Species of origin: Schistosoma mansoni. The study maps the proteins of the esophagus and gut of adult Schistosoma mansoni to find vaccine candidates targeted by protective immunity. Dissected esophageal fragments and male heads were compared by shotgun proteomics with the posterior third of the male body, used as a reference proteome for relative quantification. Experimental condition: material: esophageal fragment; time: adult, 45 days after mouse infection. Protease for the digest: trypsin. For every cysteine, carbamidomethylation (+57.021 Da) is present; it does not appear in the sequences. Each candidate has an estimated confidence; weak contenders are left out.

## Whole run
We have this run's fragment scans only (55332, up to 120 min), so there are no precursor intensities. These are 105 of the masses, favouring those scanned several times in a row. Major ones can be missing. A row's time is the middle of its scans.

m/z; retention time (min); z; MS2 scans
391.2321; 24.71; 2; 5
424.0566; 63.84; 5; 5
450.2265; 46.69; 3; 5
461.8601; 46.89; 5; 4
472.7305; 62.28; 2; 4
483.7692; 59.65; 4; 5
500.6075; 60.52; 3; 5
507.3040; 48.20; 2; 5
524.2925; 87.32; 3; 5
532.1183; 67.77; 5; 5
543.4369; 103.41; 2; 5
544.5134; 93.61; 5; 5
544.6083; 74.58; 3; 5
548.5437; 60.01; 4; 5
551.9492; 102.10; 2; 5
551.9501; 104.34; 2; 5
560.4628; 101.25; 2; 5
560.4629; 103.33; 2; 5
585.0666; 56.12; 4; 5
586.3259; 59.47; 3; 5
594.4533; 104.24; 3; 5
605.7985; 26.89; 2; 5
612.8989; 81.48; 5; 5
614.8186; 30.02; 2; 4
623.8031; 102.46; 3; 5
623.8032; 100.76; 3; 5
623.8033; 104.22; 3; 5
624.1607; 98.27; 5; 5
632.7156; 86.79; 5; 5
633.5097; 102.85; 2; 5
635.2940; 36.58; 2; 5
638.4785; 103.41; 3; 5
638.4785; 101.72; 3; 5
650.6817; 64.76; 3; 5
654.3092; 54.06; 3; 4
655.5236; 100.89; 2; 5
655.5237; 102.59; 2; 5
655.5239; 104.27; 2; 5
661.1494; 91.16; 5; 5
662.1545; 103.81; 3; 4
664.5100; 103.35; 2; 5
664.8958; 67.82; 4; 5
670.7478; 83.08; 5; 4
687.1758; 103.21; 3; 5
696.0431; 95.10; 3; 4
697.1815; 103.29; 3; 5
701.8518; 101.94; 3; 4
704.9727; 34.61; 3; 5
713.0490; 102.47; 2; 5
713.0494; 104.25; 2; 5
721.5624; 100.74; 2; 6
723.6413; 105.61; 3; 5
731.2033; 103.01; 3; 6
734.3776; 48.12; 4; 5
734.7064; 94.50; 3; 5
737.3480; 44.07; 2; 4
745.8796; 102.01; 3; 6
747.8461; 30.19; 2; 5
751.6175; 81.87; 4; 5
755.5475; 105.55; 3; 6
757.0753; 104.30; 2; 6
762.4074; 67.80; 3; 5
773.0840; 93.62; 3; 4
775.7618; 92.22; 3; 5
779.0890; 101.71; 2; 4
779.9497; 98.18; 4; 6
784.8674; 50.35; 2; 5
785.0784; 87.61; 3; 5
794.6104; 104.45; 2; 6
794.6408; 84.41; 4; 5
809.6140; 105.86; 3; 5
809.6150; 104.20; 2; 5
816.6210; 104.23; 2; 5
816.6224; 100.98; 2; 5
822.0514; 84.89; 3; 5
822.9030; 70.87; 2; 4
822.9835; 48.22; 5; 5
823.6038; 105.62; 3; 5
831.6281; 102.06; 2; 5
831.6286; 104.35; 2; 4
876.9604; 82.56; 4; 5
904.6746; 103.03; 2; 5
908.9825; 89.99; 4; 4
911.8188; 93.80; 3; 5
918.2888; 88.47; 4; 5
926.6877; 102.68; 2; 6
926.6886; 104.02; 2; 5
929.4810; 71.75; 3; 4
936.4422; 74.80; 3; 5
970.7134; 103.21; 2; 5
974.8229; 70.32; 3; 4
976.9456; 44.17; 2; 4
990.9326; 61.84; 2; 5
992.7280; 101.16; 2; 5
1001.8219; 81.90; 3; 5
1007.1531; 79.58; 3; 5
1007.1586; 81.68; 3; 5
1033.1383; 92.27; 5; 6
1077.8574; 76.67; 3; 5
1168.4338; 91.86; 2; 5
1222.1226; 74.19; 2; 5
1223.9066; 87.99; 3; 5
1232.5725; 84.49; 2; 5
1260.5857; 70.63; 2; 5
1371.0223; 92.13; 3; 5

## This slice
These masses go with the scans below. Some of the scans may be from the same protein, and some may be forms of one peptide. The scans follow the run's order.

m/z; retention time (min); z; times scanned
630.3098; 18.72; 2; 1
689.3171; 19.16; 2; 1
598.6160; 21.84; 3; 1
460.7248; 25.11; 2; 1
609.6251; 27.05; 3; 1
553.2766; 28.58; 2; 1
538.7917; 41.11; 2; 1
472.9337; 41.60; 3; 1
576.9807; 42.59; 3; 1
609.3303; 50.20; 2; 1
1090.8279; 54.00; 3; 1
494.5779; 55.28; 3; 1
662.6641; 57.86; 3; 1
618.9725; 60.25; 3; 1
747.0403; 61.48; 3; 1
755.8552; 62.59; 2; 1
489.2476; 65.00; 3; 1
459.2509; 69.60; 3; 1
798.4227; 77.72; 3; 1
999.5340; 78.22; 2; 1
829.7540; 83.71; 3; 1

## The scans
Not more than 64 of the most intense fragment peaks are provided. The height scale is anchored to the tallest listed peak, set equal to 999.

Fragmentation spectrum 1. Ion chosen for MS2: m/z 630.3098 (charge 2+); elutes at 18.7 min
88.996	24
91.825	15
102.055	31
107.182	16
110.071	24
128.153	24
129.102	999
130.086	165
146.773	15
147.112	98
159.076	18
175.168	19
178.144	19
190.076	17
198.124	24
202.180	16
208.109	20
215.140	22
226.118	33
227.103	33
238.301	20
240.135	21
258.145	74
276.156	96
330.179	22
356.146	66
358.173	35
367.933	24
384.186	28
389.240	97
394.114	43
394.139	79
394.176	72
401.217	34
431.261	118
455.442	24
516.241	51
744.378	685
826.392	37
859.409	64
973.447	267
Interpreted peaks: 147.112 [y1] | 276.156 [y2] | 389.240 [y3] | 744.378 [y6] | 859.409 [y7] | 973.447 [y8] | 159.076 [b2] | 401.217 [b4] | 516.241 [b5] | 129.102 [y1-H2O] | 130.086 [y1-NH3] | 258.145 [y2-H2O] | 384.186 [b4-NH3] | 227.103 [internal PE] | 330.179 [internal SKN] | 356.146 [internal PEE] | 358.173 [internal KND] | 102.055 [imm. E]
Putative peptide: ASKNDPEELEK (prob. 99%)
Source protein: Pentatricopeptide repeat-containing protein (A0A3Q0KQE9)

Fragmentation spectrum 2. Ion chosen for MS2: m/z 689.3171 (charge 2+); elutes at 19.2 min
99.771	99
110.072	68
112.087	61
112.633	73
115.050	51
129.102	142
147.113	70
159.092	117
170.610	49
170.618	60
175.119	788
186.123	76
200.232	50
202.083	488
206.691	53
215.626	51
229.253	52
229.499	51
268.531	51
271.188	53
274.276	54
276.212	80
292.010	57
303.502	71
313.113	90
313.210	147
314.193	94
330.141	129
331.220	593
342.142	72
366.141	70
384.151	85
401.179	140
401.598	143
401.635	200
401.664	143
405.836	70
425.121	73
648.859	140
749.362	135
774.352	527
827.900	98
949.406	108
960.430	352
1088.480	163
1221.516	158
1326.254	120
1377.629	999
Interpreted peaks: 175.119 [y1] | 331.220 [y2] | 202.083 [b2] | 330.141 [b4] | 401.179 [b5] | 313.210 [y2-H2O] | 314.193 [y2-NH3] | 774.352 [y7-NH3] | 960.430 [y8-NH3] | 1088.480 [y10-NH3] | 313.113 [b4-NH3] | 384.151 [b5-NH3] | 1377.629 [parent] | 112.087 [imm. R-NH3] | 159.092 [imm. W]
Putative peptide: SNAGAWGSNSDRR (prob. 90%)
Source protein: Eukaryotic translation initiation factor 3 subunit D (A0A5K4F2J9)

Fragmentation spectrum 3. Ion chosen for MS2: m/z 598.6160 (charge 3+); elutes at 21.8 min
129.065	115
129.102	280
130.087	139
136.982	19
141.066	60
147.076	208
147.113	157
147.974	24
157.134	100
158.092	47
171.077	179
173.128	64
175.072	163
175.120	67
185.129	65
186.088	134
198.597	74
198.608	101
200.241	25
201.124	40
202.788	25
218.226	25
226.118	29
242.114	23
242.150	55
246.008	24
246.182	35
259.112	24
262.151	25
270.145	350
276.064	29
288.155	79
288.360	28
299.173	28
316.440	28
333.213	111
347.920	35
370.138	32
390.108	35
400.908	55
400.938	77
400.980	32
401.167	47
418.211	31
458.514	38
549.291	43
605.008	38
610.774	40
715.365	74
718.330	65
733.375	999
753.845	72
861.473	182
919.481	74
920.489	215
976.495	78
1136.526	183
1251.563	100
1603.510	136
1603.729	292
Interpreted peaks: 147.113 [y1] | 246.182 [y2] | 333.213 [y3] | 549.291 [y5] | 733.375 [y7] | 861.473 [y8] | 976.495 [y9] | 1136.526 [y10] | 718.330 [y13^2] | 753.845 [y14^2] | 175.072 [b2] | 288.155 [b3] | 129.102 [y1-H2O] | 130.087 [y1-NH3] | 715.365 [y7-H2O] | 270.145 [b3-H2O] | 147.076 [a2] | 157.134 [internal LA-CO] | 158.092 [internal AN-CO] | 173.128 [internal SL-CO] | 185.129 [internal LA] | 186.088 [internal AN] | 201.124 [internal SL] | 276.064 [internal CD] | 299.173 [internal LAN] | 390.108 [internal NCD] | 401.167 [internal PSSE]
Putative peptide: SSLANANCDKPSSESVK (prob. 99%)
Source protein: Pentatricopeptide repeat-containing protein (A0A3Q0KQE9)

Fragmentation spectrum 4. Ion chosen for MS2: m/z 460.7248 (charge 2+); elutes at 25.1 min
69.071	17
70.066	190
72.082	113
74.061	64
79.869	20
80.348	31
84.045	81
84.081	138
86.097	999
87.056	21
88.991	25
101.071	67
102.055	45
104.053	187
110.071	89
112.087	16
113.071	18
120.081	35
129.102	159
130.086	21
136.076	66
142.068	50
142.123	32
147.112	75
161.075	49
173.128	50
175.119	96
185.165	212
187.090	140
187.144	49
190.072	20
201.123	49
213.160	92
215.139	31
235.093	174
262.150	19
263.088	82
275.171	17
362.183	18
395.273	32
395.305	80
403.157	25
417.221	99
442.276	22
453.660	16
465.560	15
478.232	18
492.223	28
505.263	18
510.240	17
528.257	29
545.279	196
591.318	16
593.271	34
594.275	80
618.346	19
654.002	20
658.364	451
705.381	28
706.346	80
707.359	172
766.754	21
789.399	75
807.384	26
Interpreted peaks: 175.119 [y1] | 417.221 [y3] | 545.279 [y4] | 658.364 [y5] | 789.399 [y6] | 263.088 [b2] | 528.257 [y4-NH3] | 235.093 [a2] | 84.045 [imm. Q-NH3] | 86.097 [imm. L/I] | 87.056 [imm. N] | 101.071 [imm. Q] | 104.053 [imm. M] | 112.087 [imm. R-NH3]
Putative peptide: MMLQQNR (prob. 99%)
Source protein: Eukaryotic translation initiation factor 3 subunit D (A0A5K4F2J9)

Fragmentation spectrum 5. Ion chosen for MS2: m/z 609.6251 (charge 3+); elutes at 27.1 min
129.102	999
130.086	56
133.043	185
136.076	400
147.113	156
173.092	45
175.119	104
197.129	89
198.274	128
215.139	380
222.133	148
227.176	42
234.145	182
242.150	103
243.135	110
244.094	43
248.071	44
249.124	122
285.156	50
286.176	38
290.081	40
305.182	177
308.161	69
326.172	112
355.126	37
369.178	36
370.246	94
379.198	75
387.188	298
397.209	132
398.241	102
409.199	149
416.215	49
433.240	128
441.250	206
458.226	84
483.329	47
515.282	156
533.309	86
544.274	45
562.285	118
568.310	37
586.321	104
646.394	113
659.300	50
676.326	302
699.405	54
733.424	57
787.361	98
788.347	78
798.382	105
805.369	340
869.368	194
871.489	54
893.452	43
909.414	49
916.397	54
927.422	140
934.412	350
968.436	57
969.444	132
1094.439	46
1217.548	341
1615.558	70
Interpreted peaks: 147.113 [y1] | 234.145 [y2] | 305.182 [y3] | 433.240 [y4] | 562.285 [y5] | 676.326 [y6] | 805.369 [y7] | 934.412 [y8] | 1094.439 [y9] | 370.246 [b4] | 483.329 [b5] | 646.394 [b6] | 733.424 [b7] | 893.452 [b8] | 129.102 [y1-H2O] | 130.086 [y1-NH3] | 416.215 [y4-NH3] | 544.274 [y5-H2O] | 659.300 [y6-NH3] | 787.361 [y7-H2O] | 788.347 [y7-NH3] | 916.397 [y8-H2O] | 242.150 [internal GAL] | 133.043 [imm. C(cam)] | 136.076 [imm. Y]
Putative peptide: IKGALYSCEENEQASK (prob. 99%)
Source protein: Pentatricopeptide repeat-containing protein (A0A3Q0KQE9)

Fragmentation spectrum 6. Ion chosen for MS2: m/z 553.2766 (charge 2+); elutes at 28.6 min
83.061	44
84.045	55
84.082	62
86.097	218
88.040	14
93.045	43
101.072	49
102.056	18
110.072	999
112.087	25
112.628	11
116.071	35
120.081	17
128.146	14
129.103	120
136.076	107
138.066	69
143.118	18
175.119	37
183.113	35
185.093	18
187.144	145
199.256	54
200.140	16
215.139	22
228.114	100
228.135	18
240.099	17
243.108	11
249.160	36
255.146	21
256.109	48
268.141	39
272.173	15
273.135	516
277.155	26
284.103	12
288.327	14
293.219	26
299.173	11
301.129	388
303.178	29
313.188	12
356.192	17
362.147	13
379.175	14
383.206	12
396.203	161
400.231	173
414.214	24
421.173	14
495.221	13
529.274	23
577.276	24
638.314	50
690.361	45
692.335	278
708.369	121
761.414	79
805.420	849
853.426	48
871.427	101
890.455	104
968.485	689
Interpreted peaks: 116.071 [y1] | 272.173 [y2] | 400.231 [y3] | 529.274 [y4] | 692.335 [y5] | 805.420 [y6] | 968.485 [y7] | 301.129 [b2] | 414.214 [b3] | 577.276 [b4] | 255.146 [y2-NH3] | 383.206 [y3-NH3] | 396.203 [b3-H2O] | 273.135 [a2] | 249.160 [internal YL-CO] | 277.155 [internal YL] | 421.173 [internal YEQ] | 84.045 [imm. E-H2O] | 86.097 [imm. L/I] | 101.072 [imm. Q] | 102.056 [imm. E] | 110.072 [imm. H] | 112.087 [imm. R-NH3] | 136.076 [imm. Y]
Putative peptide: HYLYEQRP (prob. 99%)
Source protein: Secreted protein (A0A5K4F7S3)

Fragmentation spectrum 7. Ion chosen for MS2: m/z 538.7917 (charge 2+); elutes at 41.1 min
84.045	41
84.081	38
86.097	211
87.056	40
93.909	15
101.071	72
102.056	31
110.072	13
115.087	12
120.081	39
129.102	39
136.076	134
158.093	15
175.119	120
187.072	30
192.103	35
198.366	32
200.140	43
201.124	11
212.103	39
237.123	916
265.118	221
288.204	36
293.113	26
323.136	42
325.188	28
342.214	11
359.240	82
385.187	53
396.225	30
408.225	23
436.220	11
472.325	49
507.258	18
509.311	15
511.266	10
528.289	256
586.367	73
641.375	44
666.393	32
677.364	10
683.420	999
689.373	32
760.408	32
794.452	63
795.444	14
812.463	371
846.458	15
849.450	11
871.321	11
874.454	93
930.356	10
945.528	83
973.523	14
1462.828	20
Interpreted peaks: 175.119 [y1] | 288.204 [y2] | 359.240 [y3] | 472.325 [y4] | 586.367 [y5] | 683.420 [y6] | 342.214 [y6^2] | 812.463 [y7] | 265.118 [b2] | 158.093 [y1-NH3] | 666.393 [y6-NH3] | 794.452 [y7-H2O] | 795.444 [y7-NH3] | 237.123 [a2] | 212.103 [internal PN] | 293.113 [internal YE] | 325.188 [internal PNL] | 396.225 [internal PNLA] | 509.311 [internal PNLAL] | 84.045 [imm. E-H2O] | 86.097 [imm. L/I] | 87.056 [imm. N] | 102.056 [imm. E] | 136.076 [imm. Y]
Putative peptide: TYEPNLALR (prob. 99%)
Source protein: Pentatricopeptide repeat-containing protein (A0A3Q0KQE9)
Further peaks fit a co-eluting peptide: RINTFGANVIPQQR, 3+, precursor 538.63. Ions: 528.289 [y4] | 641.375 [y5] | 689.373 [b6] | 760.408 [b7] | 874.454 [b8] | 973.523 [b9]

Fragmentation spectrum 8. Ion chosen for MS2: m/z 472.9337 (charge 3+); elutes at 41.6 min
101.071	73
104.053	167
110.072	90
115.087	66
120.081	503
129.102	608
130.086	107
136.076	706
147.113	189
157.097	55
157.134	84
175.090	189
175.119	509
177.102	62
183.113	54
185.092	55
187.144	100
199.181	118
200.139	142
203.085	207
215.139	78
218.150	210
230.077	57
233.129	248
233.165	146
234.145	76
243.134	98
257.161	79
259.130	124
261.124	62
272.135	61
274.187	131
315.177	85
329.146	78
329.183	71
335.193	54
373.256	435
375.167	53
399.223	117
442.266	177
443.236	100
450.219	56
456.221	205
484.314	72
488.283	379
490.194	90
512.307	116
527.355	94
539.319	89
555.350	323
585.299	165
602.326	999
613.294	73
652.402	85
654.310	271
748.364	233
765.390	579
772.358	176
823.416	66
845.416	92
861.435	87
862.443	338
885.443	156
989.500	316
Interpreted peaks: 175.119 [y1] | 274.187 [y2] | 373.256 [y3] | 488.283 [y4] | 602.326 [y5] | 765.390 [y6] | 862.443 [y7] | 200.139 [b2] | 329.183 [b3] | 442.266 [b4] | 555.350 [b5] | 652.402 [b6] | 257.161 [y2-NH3] | 585.299 [y5-NH3] | 748.364 [y6-NH3] | 845.416 [y7-NH3] | 183.113 [b2-NH3] | 527.355 [a5] | 215.139 [internal EL-CO] | 230.077 [internal ND] | 233.129 [internal PY-CO] | 243.134 [internal EL] | 261.124 [internal PY] | 329.146 [internal NDV] | 375.167 [internal PYN] | 484.314 [internal KELL] | 490.194 [internal PYND] | 136.076 [imm. Y]
Putative peptide: AKELLPYNDVVR (prob. 98%)
Source protein: Pentatricopeptide repeat-containing protein (A0A3Q0KQE9)

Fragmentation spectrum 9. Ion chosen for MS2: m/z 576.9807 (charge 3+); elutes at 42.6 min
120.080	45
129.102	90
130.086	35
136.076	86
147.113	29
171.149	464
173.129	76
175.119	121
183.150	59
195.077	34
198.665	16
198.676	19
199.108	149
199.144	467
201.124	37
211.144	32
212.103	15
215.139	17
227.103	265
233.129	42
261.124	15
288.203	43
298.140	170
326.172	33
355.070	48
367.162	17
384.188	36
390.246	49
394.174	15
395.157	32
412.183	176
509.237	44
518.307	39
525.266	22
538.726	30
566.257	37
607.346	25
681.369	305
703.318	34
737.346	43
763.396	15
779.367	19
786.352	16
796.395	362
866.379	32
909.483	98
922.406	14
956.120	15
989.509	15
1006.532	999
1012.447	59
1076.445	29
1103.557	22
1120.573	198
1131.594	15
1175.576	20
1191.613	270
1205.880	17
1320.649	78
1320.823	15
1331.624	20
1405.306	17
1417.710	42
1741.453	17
Interpreted peaks: 175.119 [y1] | 390.246 [y3] | 518.307 [y4] | 681.369 [y5] | 796.395 [y6] | 909.483 [y7] | 1006.532 [y8] | 1120.573 [y9] | 1191.613 [y10] | 1320.649 [y11] | 1417.710 [y12] | 199.144 [b2] | 779.367 [y6-NH3] | 989.509 [y8-NH3] | 1103.557 [y9-NH3] | 171.149 [a2] | 183.150 [internal IP-CO] | 199.108 [internal PE-CO] | 211.144 [internal IP] | 212.103 [internal NP] | 227.103 [internal PE] | 298.140 [internal PEA] | 326.172 [internal PID] | 412.183 [internal PEAN] | 509.237 [internal PEANP] | 136.076 [imm. Y]
Putative peptide: VVIPEANPIDYQSKR (prob. 99%)
Source protein: Secreted protein (A0A5K4F7S3)

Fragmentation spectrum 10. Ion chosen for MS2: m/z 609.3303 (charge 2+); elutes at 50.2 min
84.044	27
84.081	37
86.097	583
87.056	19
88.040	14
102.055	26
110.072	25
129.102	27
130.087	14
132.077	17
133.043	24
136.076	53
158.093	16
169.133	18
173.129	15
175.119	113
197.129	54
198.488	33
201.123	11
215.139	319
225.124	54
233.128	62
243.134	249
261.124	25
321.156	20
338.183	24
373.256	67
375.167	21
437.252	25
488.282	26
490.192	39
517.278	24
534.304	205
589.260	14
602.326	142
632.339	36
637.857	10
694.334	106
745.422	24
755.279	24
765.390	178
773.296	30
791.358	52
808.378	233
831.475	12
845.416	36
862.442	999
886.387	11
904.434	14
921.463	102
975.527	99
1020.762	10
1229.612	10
Compared with scan 8, this peptide measures about 199.13 Da lighter. The peaks in common include that scan's y1, y3, y4, y5, y6 and y7. Shifted by that mass: scan 8's b4 to 243.134 (b2 here).
Interpreted peaks: 175.119 [y1] | 373.256 [y3] | 488.282 [y4] | 602.326 [y5] | 765.390 [y6] | 862.442 [y7] | 975.527 [y8] | 243.134 [b2] | 158.093 [y1-NH3] | 225.124 [b2-H2O] | 102.055 [a1] | 215.139 [a2] | 233.128 [internal PY-CO] | 261.124 [internal PY] | 375.167 [internal PYN] | 490.192 [internal PYND] | 589.260 [internal PYNDV] | 84.044 [imm. E-H2O] | 86.097 [imm. L/I] | 87.056 [imm. N] | 88.040 [imm. D] | 136.076 [imm. Y]
Putative peptide: ELLPYNDVVR (prob. 99%)
Source protein: Pentatricopeptide repeat-containing protein (A0A3Q0KQE9)

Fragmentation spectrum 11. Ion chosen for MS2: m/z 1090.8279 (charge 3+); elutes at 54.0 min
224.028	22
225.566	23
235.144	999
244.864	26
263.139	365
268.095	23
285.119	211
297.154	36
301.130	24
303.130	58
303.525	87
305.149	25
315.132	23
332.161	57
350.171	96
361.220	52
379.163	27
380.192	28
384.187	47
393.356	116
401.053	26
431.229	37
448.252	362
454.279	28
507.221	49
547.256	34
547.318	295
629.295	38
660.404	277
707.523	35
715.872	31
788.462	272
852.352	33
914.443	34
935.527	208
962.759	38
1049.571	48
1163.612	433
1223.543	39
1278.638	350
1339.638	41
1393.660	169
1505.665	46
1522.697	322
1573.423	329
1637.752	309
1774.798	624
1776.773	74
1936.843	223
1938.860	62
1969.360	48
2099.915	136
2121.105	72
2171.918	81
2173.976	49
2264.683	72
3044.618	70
Interpreted peaks: 361.220 [y3] | 448.252 [y4] | 547.318 [y5] | 660.404 [y6] | 788.462 [y7] | 935.527 [y8] | 1049.571 [y9] | 1163.612 [y10] | 1278.638 [y11] | 1393.660 [y12] | 1522.697 [y13] | 1637.752 [y14] | 1774.798 [y15] | 263.139 [b2] | 350.171 [b3] | 431.229 [y4-NH3] | 1223.543 [y20-NH3^2] | 332.161 [b3-H2O] | 547.256 [b5-H2O] | 235.144 [a2] | 285.119 [internal SQS-H2O] | 301.130 [internal YH] | 303.130 [internal SQS] | 379.163 [internal SQY]
Putative peptide: YVSQSVGSQYAYYHDEDDNNFQLVSSVR (prob. 99%)
Source protein: Eukaryotic translation initiation factor 3 subunit D (A0A5K4F2J9)

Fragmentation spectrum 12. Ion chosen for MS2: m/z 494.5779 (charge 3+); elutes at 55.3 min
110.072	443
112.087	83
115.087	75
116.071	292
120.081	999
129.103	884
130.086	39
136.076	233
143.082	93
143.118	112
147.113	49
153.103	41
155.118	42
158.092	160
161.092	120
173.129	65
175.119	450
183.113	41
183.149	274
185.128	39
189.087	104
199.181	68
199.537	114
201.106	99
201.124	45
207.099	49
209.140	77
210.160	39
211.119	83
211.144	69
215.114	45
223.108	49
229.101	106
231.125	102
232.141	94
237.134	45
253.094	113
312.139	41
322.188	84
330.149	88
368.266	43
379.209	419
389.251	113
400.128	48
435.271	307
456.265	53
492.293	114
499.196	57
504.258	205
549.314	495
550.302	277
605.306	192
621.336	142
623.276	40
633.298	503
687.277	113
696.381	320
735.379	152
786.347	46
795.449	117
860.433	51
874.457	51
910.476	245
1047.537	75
Interpreted peaks: 175.119 [y1] | 232.141 [y2] | 379.209 [y3] | 492.293 [y4] | 549.314 [y5] | 696.381 [y6] | 795.449 [y7] | 910.476 [y8] | 1047.537 [y9] | 189.087 [b2] | 687.277 [b6] | 786.347 [b7] | 158.092 [y1-NH3] | 215.114 [y2-NH3] | 623.276 [b6-CH4SO] | 161.092 [a2] | 173.129 [internal TV-CO] | 183.113 [internal TV-H2O] | 201.124 [internal TV] | 253.094 [internal HD] | 400.128 [internal M[+15.9949]HD] | 499.196 [internal VM[+15.9949]HD] | 110.072 [imm. H] | 112.087 [imm. R-NH3] | 120.081 [imm. F]
Putative peptide: STVM[+15.9949]HDVFGIFGR (prob. 99%)
Source protein: Pentatricopeptide repeat-containing protein (A0A3Q0KQE9)

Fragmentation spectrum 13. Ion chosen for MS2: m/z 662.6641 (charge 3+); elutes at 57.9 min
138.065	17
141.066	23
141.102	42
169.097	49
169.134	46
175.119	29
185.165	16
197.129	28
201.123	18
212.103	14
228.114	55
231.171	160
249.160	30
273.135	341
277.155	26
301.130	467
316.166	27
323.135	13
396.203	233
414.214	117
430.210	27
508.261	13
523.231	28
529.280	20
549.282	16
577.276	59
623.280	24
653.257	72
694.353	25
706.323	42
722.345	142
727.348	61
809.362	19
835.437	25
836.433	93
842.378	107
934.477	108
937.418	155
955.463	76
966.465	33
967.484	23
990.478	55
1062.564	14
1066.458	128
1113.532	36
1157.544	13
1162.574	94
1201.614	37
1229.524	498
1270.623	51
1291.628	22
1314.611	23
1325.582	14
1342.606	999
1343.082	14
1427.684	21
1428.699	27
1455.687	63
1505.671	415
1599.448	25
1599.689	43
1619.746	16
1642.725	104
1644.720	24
Against scan 6, this peptide measures about 880.43 Da heavier. Shared peaks include that scan's b2, b3 and b4.
Interpreted peaks: 231.171 [y2] | 301.130 [b2] | 414.214 [b3] | 577.276 [b4] | 706.323 [b5] | 990.478 [b7] | 1642.725 [b12] | 396.203 [b3-H2O] | 273.135 [a2] | 549.282 [a4] | 653.257 [internal PYYND]
Putative peptide: HYLYEQRPYYNDILV (prob. 99%)
Source protein: Secreted protein (A0A5K4F7S3)

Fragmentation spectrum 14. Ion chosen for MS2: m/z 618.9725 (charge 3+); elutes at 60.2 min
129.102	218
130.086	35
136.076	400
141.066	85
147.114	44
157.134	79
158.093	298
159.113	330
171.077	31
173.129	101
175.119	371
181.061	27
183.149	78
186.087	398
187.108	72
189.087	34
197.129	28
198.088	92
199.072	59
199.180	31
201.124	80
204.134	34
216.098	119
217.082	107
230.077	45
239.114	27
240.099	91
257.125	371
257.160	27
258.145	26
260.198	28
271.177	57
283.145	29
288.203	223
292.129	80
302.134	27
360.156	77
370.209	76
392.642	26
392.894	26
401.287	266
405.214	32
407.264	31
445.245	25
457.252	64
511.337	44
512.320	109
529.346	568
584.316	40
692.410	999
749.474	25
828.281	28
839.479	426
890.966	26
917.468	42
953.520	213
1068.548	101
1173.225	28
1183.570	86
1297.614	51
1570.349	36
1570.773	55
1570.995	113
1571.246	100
Interpreted peaks: 175.119 [y1] | 288.203 [y2] | 401.287 [y3] | 529.346 [y4] | 692.410 [y5] | 839.479 [y6] | 953.520 [y7] | 1068.548 [y8] | 1183.570 [y9] | 1297.614 [y10] | 186.087 [b2] | 257.125 [b3] | 370.209 [b4] | 271.177 [y2-NH3] | 511.337 [y4-H2O] | 512.320 [y4-NH3] | 239.114 [b3-H2O] | 240.099 [b3-NH3] | 158.093 [a2] | 171.077 [internal ST-H2O] | 173.129 [internal LS-CO] | 189.087 [internal ST] | 198.088 [internal TN-H2O] | 201.124 [internal LS] | 216.098 [internal TN] | 230.077 [internal ND] | 292.129 [internal YQ] | 405.214 [internal YQL] | 136.076 [imm. Y]
Putative peptide: NAALSTNDDNFYQLIR (prob. 99%)
Source protein: Pentatricopeptide repeat-containing protein (A0A3Q0KQE9)

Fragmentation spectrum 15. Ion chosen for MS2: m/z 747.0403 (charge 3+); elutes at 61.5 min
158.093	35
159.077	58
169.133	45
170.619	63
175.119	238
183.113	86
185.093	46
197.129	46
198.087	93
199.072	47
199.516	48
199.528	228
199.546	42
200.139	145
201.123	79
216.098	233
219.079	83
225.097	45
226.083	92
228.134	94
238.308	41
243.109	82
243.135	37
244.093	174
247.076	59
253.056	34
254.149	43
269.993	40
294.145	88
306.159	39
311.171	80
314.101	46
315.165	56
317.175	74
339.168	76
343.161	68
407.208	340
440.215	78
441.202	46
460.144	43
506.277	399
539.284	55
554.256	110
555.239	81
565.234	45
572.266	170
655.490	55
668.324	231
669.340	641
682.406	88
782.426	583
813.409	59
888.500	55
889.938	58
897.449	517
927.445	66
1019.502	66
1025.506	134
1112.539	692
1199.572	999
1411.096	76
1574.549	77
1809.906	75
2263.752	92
Interpreted peaks: 175.119 [y1] | 306.159 [y2] | 407.208 [y3] | 506.277 [y4] | 669.340 [y5] | 782.426 [y6] | 897.449 [y7] | 1025.506 [y8] | 1112.539 [y9] | 1199.572 [y10] | 216.098 [b2] | 572.266 [b5] | 813.409 [b7] | 927.445 [b8] | 158.093 [y1-NH3] | 198.087 [b2-H2O] | 199.072 [b2-NH3] | 311.171 [b3-H2O] | 440.215 [b4-H2O] | 441.202 [b4-NH3] | 554.256 [b5-H2O] | 555.239 [b5-NH3] | 668.324 [b6-NH3] | 183.113 [internal SI-H2O] | 200.139 [internal NL-CO] | 201.123 [internal SI] | 226.083 [internal EN-H2O] | 228.134 [internal NL] | 243.109 [internal QN] | 243.135 [internal IE] | 244.093 [internal EN] | 315.165 [internal NLS]
Putative peptide: QSIENLQNLSSQDLYVTMR (prob. 99%)
Source protein: Pentatricopeptide repeat-containing protein (A0A3Q0KQE9)

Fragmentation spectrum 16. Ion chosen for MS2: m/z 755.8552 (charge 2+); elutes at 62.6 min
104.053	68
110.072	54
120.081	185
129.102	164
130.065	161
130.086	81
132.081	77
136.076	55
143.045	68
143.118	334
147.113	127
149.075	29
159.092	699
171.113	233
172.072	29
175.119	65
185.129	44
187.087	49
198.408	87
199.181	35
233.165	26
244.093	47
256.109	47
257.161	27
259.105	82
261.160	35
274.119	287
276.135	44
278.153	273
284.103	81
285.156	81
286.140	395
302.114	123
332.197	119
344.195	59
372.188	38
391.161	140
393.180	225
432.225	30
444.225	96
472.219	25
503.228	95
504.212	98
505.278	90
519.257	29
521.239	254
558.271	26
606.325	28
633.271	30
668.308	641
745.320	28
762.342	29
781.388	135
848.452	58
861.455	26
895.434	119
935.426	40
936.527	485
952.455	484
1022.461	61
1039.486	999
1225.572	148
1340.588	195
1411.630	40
Interpreted peaks: 147.113 [y1] | 278.153 [y2] | 393.180 [y3] | 521.239 [y4] | 668.308 [y5] | 781.388 [y6] | 895.434 [y7] | 952.455 [y8] | 1039.486 [y9] | 1225.572 [y10] | 1340.588 [y11] | 1411.630 [y12] | 171.113 [b2] | 286.140 [b3] | 472.219 [b4] | 129.102 [y1-H2O] | 130.086 [y1-NH3] | 503.228 [y4-H2O] | 504.212 [y4-NH3] | 935.426 [y8-NH3] | 1022.461 [y9-NH3] | 143.118 [a2] | 444.225 [a4] | 172.072 [internal GN] | 233.165 [internal IF-CO] | 244.093 [internal QD] | 256.109 [internal WS-H2O] | 259.105 [internal SGN] | 261.160 [internal IF] | 274.119 [internal WS] | 276.135 [internal FQ] | 285.156 [internal GNI] | 302.114 [internal DW] | 372.188 [internal SGNI] | 391.161 [internal FQD] | 432.225 [internal GNIF] | 104.053 [imm. M] | 120.081 [imm. F] | 159.092 [imm. W]
Putative peptide: VADWSGNIFQDMK (prob. 99%)
Source protein: Eukaryotic translation initiation factor 3 subunit D (A0A5K4F2J9)

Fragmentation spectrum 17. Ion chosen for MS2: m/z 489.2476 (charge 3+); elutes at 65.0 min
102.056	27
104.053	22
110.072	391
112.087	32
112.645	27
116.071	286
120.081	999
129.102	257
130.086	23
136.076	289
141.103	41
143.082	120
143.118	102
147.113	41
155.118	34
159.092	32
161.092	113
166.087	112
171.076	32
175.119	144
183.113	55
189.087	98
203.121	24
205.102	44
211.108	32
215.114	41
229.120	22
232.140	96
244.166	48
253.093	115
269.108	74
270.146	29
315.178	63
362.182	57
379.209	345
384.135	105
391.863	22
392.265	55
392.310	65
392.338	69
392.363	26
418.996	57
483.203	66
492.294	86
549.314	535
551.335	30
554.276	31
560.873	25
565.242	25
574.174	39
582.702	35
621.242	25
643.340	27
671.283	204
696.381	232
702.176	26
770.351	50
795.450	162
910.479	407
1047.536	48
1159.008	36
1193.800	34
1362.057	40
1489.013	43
Against scan 12, this peptide measures about 15.99 Da lighter. Shared peaks include scan 12's y2, y3, y4, y5, y6, y7, y8 and y9. Shifted by that mass: that scan's b6 to 671.283, b7 to 770.351.
Interpreted peaks: 175.119 [y1] | 232.140 [y2] | 379.209 [y3] | 492.294 [y4] | 549.314 [y5] | 696.381 [y6] | 795.450 [y7] | 910.479 [y8] | 1047.536 [y9] | 189.087 [b2] | 671.283 [b6] | 770.351 [b7] | 215.114 [y2-NH3] | 362.182 [y3-NH3] | 171.076 [b2-H2O] | 270.146 [b3-H2O] | 161.092 [a2] | 253.093 [internal HD] | 269.108 [internal MH] | 384.135 [internal MHD] | 483.203 [internal VMHD] | 104.053 [imm. M] | 110.072 [imm. H] | 112.087 [imm. R-NH3] | 120.081 [imm. F]
Putative peptide: STVMHDVFGIFGR (prob. 99%)
Source protein: Pentatricopeptide repeat-containing protein (A0A3Q0KQE9)

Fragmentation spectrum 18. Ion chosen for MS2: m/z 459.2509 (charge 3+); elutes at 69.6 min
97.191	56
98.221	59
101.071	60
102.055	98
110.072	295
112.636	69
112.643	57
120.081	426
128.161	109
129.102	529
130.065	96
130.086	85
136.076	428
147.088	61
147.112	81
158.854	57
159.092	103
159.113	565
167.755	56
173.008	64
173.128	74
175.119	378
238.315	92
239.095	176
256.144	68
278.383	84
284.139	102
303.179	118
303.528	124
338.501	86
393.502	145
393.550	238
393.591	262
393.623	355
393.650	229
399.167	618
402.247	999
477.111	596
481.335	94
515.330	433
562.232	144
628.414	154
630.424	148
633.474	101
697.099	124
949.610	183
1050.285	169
Interpreted peaks: 175.119 [y1] | 303.179 [y2] | 402.247 [y3] | 515.330 [y4] | 628.414 [y5] | 159.113 [a2] | 399.167 [internal PWD] | 562.232 [internal YPWD] | 101.071 [imm. Q] | 136.076 [imm. Y] | 159.092 [imm. W]
Putative peptide: SVYPWDLIVQR (prob. 99%)
Source protein: Eukaryotic translation initiation factor 3 subunit D (A0A5K4F2J9)

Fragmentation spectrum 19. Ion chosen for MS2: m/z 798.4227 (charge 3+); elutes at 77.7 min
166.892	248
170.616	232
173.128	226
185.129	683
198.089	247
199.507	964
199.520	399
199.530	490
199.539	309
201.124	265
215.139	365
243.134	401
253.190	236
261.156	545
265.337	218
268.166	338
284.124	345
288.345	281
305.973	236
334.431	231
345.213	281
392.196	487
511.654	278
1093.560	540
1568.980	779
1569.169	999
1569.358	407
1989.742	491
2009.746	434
Interpreted peaks: 261.156 [y3] | 392.196 [y4] | 185.129 [b2]
Putative peptide: LALEATFINTNLSQQMLLMGGK (prob. 60%)
Source protein: Eukaryotic translation initiation factor 3 subunit D (A0A5K4F2J9), if the peptide is right

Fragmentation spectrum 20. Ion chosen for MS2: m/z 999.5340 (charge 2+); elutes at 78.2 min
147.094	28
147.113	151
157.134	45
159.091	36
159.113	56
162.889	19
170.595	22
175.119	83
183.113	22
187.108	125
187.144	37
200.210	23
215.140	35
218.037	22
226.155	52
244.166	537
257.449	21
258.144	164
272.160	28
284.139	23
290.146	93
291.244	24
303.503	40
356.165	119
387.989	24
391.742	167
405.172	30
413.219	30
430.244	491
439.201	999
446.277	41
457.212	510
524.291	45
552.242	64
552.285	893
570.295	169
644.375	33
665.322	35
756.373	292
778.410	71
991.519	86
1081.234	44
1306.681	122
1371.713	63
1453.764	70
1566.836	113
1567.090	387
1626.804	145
Interpreted peaks: 175.119 [y1] | 290.146 [y2] | 405.172 [y3] | 552.242 [y4] | 665.322 [y5] | 778.410 [y6] | 991.519 [y8] | 1626.804 [y14] | 187.108 [b2] | 258.144 [b3] | 159.113 [a2]
Putative peptide: SVALSSFSNINVLLFDDR isolated at M+1 (prob. 85%)
Source protein: Pentatricopeptide repeat-containing protein (A0A3Q0KQE9)

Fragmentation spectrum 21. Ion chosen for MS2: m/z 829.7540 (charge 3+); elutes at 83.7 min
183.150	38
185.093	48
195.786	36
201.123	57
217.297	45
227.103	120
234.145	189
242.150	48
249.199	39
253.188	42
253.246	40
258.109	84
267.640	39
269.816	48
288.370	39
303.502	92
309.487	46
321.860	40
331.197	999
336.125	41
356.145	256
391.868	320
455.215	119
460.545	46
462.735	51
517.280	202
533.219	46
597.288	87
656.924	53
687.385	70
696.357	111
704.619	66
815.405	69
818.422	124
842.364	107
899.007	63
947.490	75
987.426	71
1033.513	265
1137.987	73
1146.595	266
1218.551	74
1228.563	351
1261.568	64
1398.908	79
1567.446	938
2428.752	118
Interpreted peaks: 234.145 [y2] | 331.197 [y3] | 517.280 [y4] | 687.385 [y6] | 818.422 [y7] | 1033.513 [y9] | 1146.595 [y10] | 242.150 [b3] | 597.288 [b6] | 696.357 [b7] | 1228.563 [b12] | 185.093 [internal PS] | 201.123 [internal LS] | 227.103 [internal PE] | 258.109 [internal QE] | 356.145 [internal PEE] | 455.215 [internal PEEV]
Putative peptide: AGLPEEVSSTQEILSQMGLWPSK (prob. 99%)
Source protein: Pentatricopeptide repeat-containing protein (A0A3Q0KQE9)

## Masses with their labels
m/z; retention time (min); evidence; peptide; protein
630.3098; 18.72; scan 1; ASKNDPEELEK; Pentatricopeptide repeat-containing protein (A0A3Q0KQE9)
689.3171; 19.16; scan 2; SNAGAWGSNSDRR; Eukaryotic translation initiation factor 3 subunit D (A0A5K4F2J9)
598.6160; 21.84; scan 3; SSLANANCDKPSSESVK; Pentatricopeptide repeat-containing protein (A0A3Q0KQE9)
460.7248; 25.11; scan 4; MMLQQNR; Eukaryotic translation initiation factor 3 subunit D (A0A5K4F2J9)
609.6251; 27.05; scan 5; IKGALYSCEENEQASK; Pentatricopeptide repeat-containing protein (A0A3Q0KQE9)
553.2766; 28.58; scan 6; HYLYEQRP; Secreted protein (A0A5K4F7S3)
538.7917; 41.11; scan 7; TYEPNLALR; Pentatricopeptide repeat-containing protein (A0A3Q0KQE9)
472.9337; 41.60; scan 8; AKELLPYNDVVR; Pentatricopeptide repeat-containing protein (A0A3Q0KQE9)
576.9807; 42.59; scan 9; VVIPEANPIDYQSKR; Secreted protein (A0A5K4F7S3)
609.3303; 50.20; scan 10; ELLPYNDVVR; Pentatricopeptide repeat-containing protein (A0A3Q0KQE9)
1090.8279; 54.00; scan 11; YVSQSVGSQYAYYHDEDDNNFQLVSSVR; Eukaryotic translation initiation factor 3 subunit D (A0A5K4F2J9)
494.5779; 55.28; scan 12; STVM[+15.9949]HDVFGIFGR; Pentatricopeptide repeat-containing protein (A0A3Q0KQE9)
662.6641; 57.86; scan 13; HYLYEQRPYYNDILV; Secreted protein (A0A5K4F7S3)
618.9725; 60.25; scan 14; NAALSTNDDNFYQLIR; Pentatricopeptide repeat-containing protein (A0A3Q0KQE9)
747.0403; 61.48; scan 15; QSIENLQNLSSQDLYVTMR; Pentatricopeptide repeat-containing protein (A0A3Q0KQE9)
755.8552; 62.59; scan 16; VADWSGNIFQDMK; Eukaryotic translation initiation factor 3 subunit D (A0A5K4F2J9)
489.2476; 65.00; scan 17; STVMHDVFGIFGR; Pentatricopeptide repeat-containing protein (A0A3Q0KQE9)
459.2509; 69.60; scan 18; SVYPWDLIVQR; Eukaryotic translation initiation factor 3 subunit D (A0A5K4F2J9)
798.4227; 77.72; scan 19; LALEATFINTNLSQQMLLMGGK (uncertain); Eukaryotic translation initiation factor 3 subunit D (A0A5K4F2J9), if the peptide is right
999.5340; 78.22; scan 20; SVALSSFSNINVLLFDDR isolated at M+1; Pentatricopeptide repeat-containing protein (A0A3Q0KQE9)
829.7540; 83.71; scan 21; AGLPEEVSSTQEILSQMGLWPSK; Pentatricopeptide repeat-containing protein (A0A3Q0KQE9)

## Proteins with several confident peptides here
- Scans 1, 3, 5, 7, 8, 10, 12, 14, 15, 17, 20 and 21: 11 peptides of Pentatricopeptide repeat-containing protein (A0A3Q0KQE9). These scans cover residues 47-55, 74-89, 184-206, 473-484, 512-524, 601-618, 654-664, 721-756 and 860-875 of its 932 residues.
- Scans 2, 4, 11, 16 and 18: 5 peptides of Eukaryotic translation initiation factor 3 subunit D (A0A5K4F2J9). These scans cover residues 48-60, 65-92, 152-158, 180-192 and 303-313 of its 632 residues. Scan 19 may belong here too.
- Scans 6, 9 and 13: 3 peptides of Secreted protein (A0A5K4F7S3). These scans cover residues 32-46 and 70-84 of its 84 residues.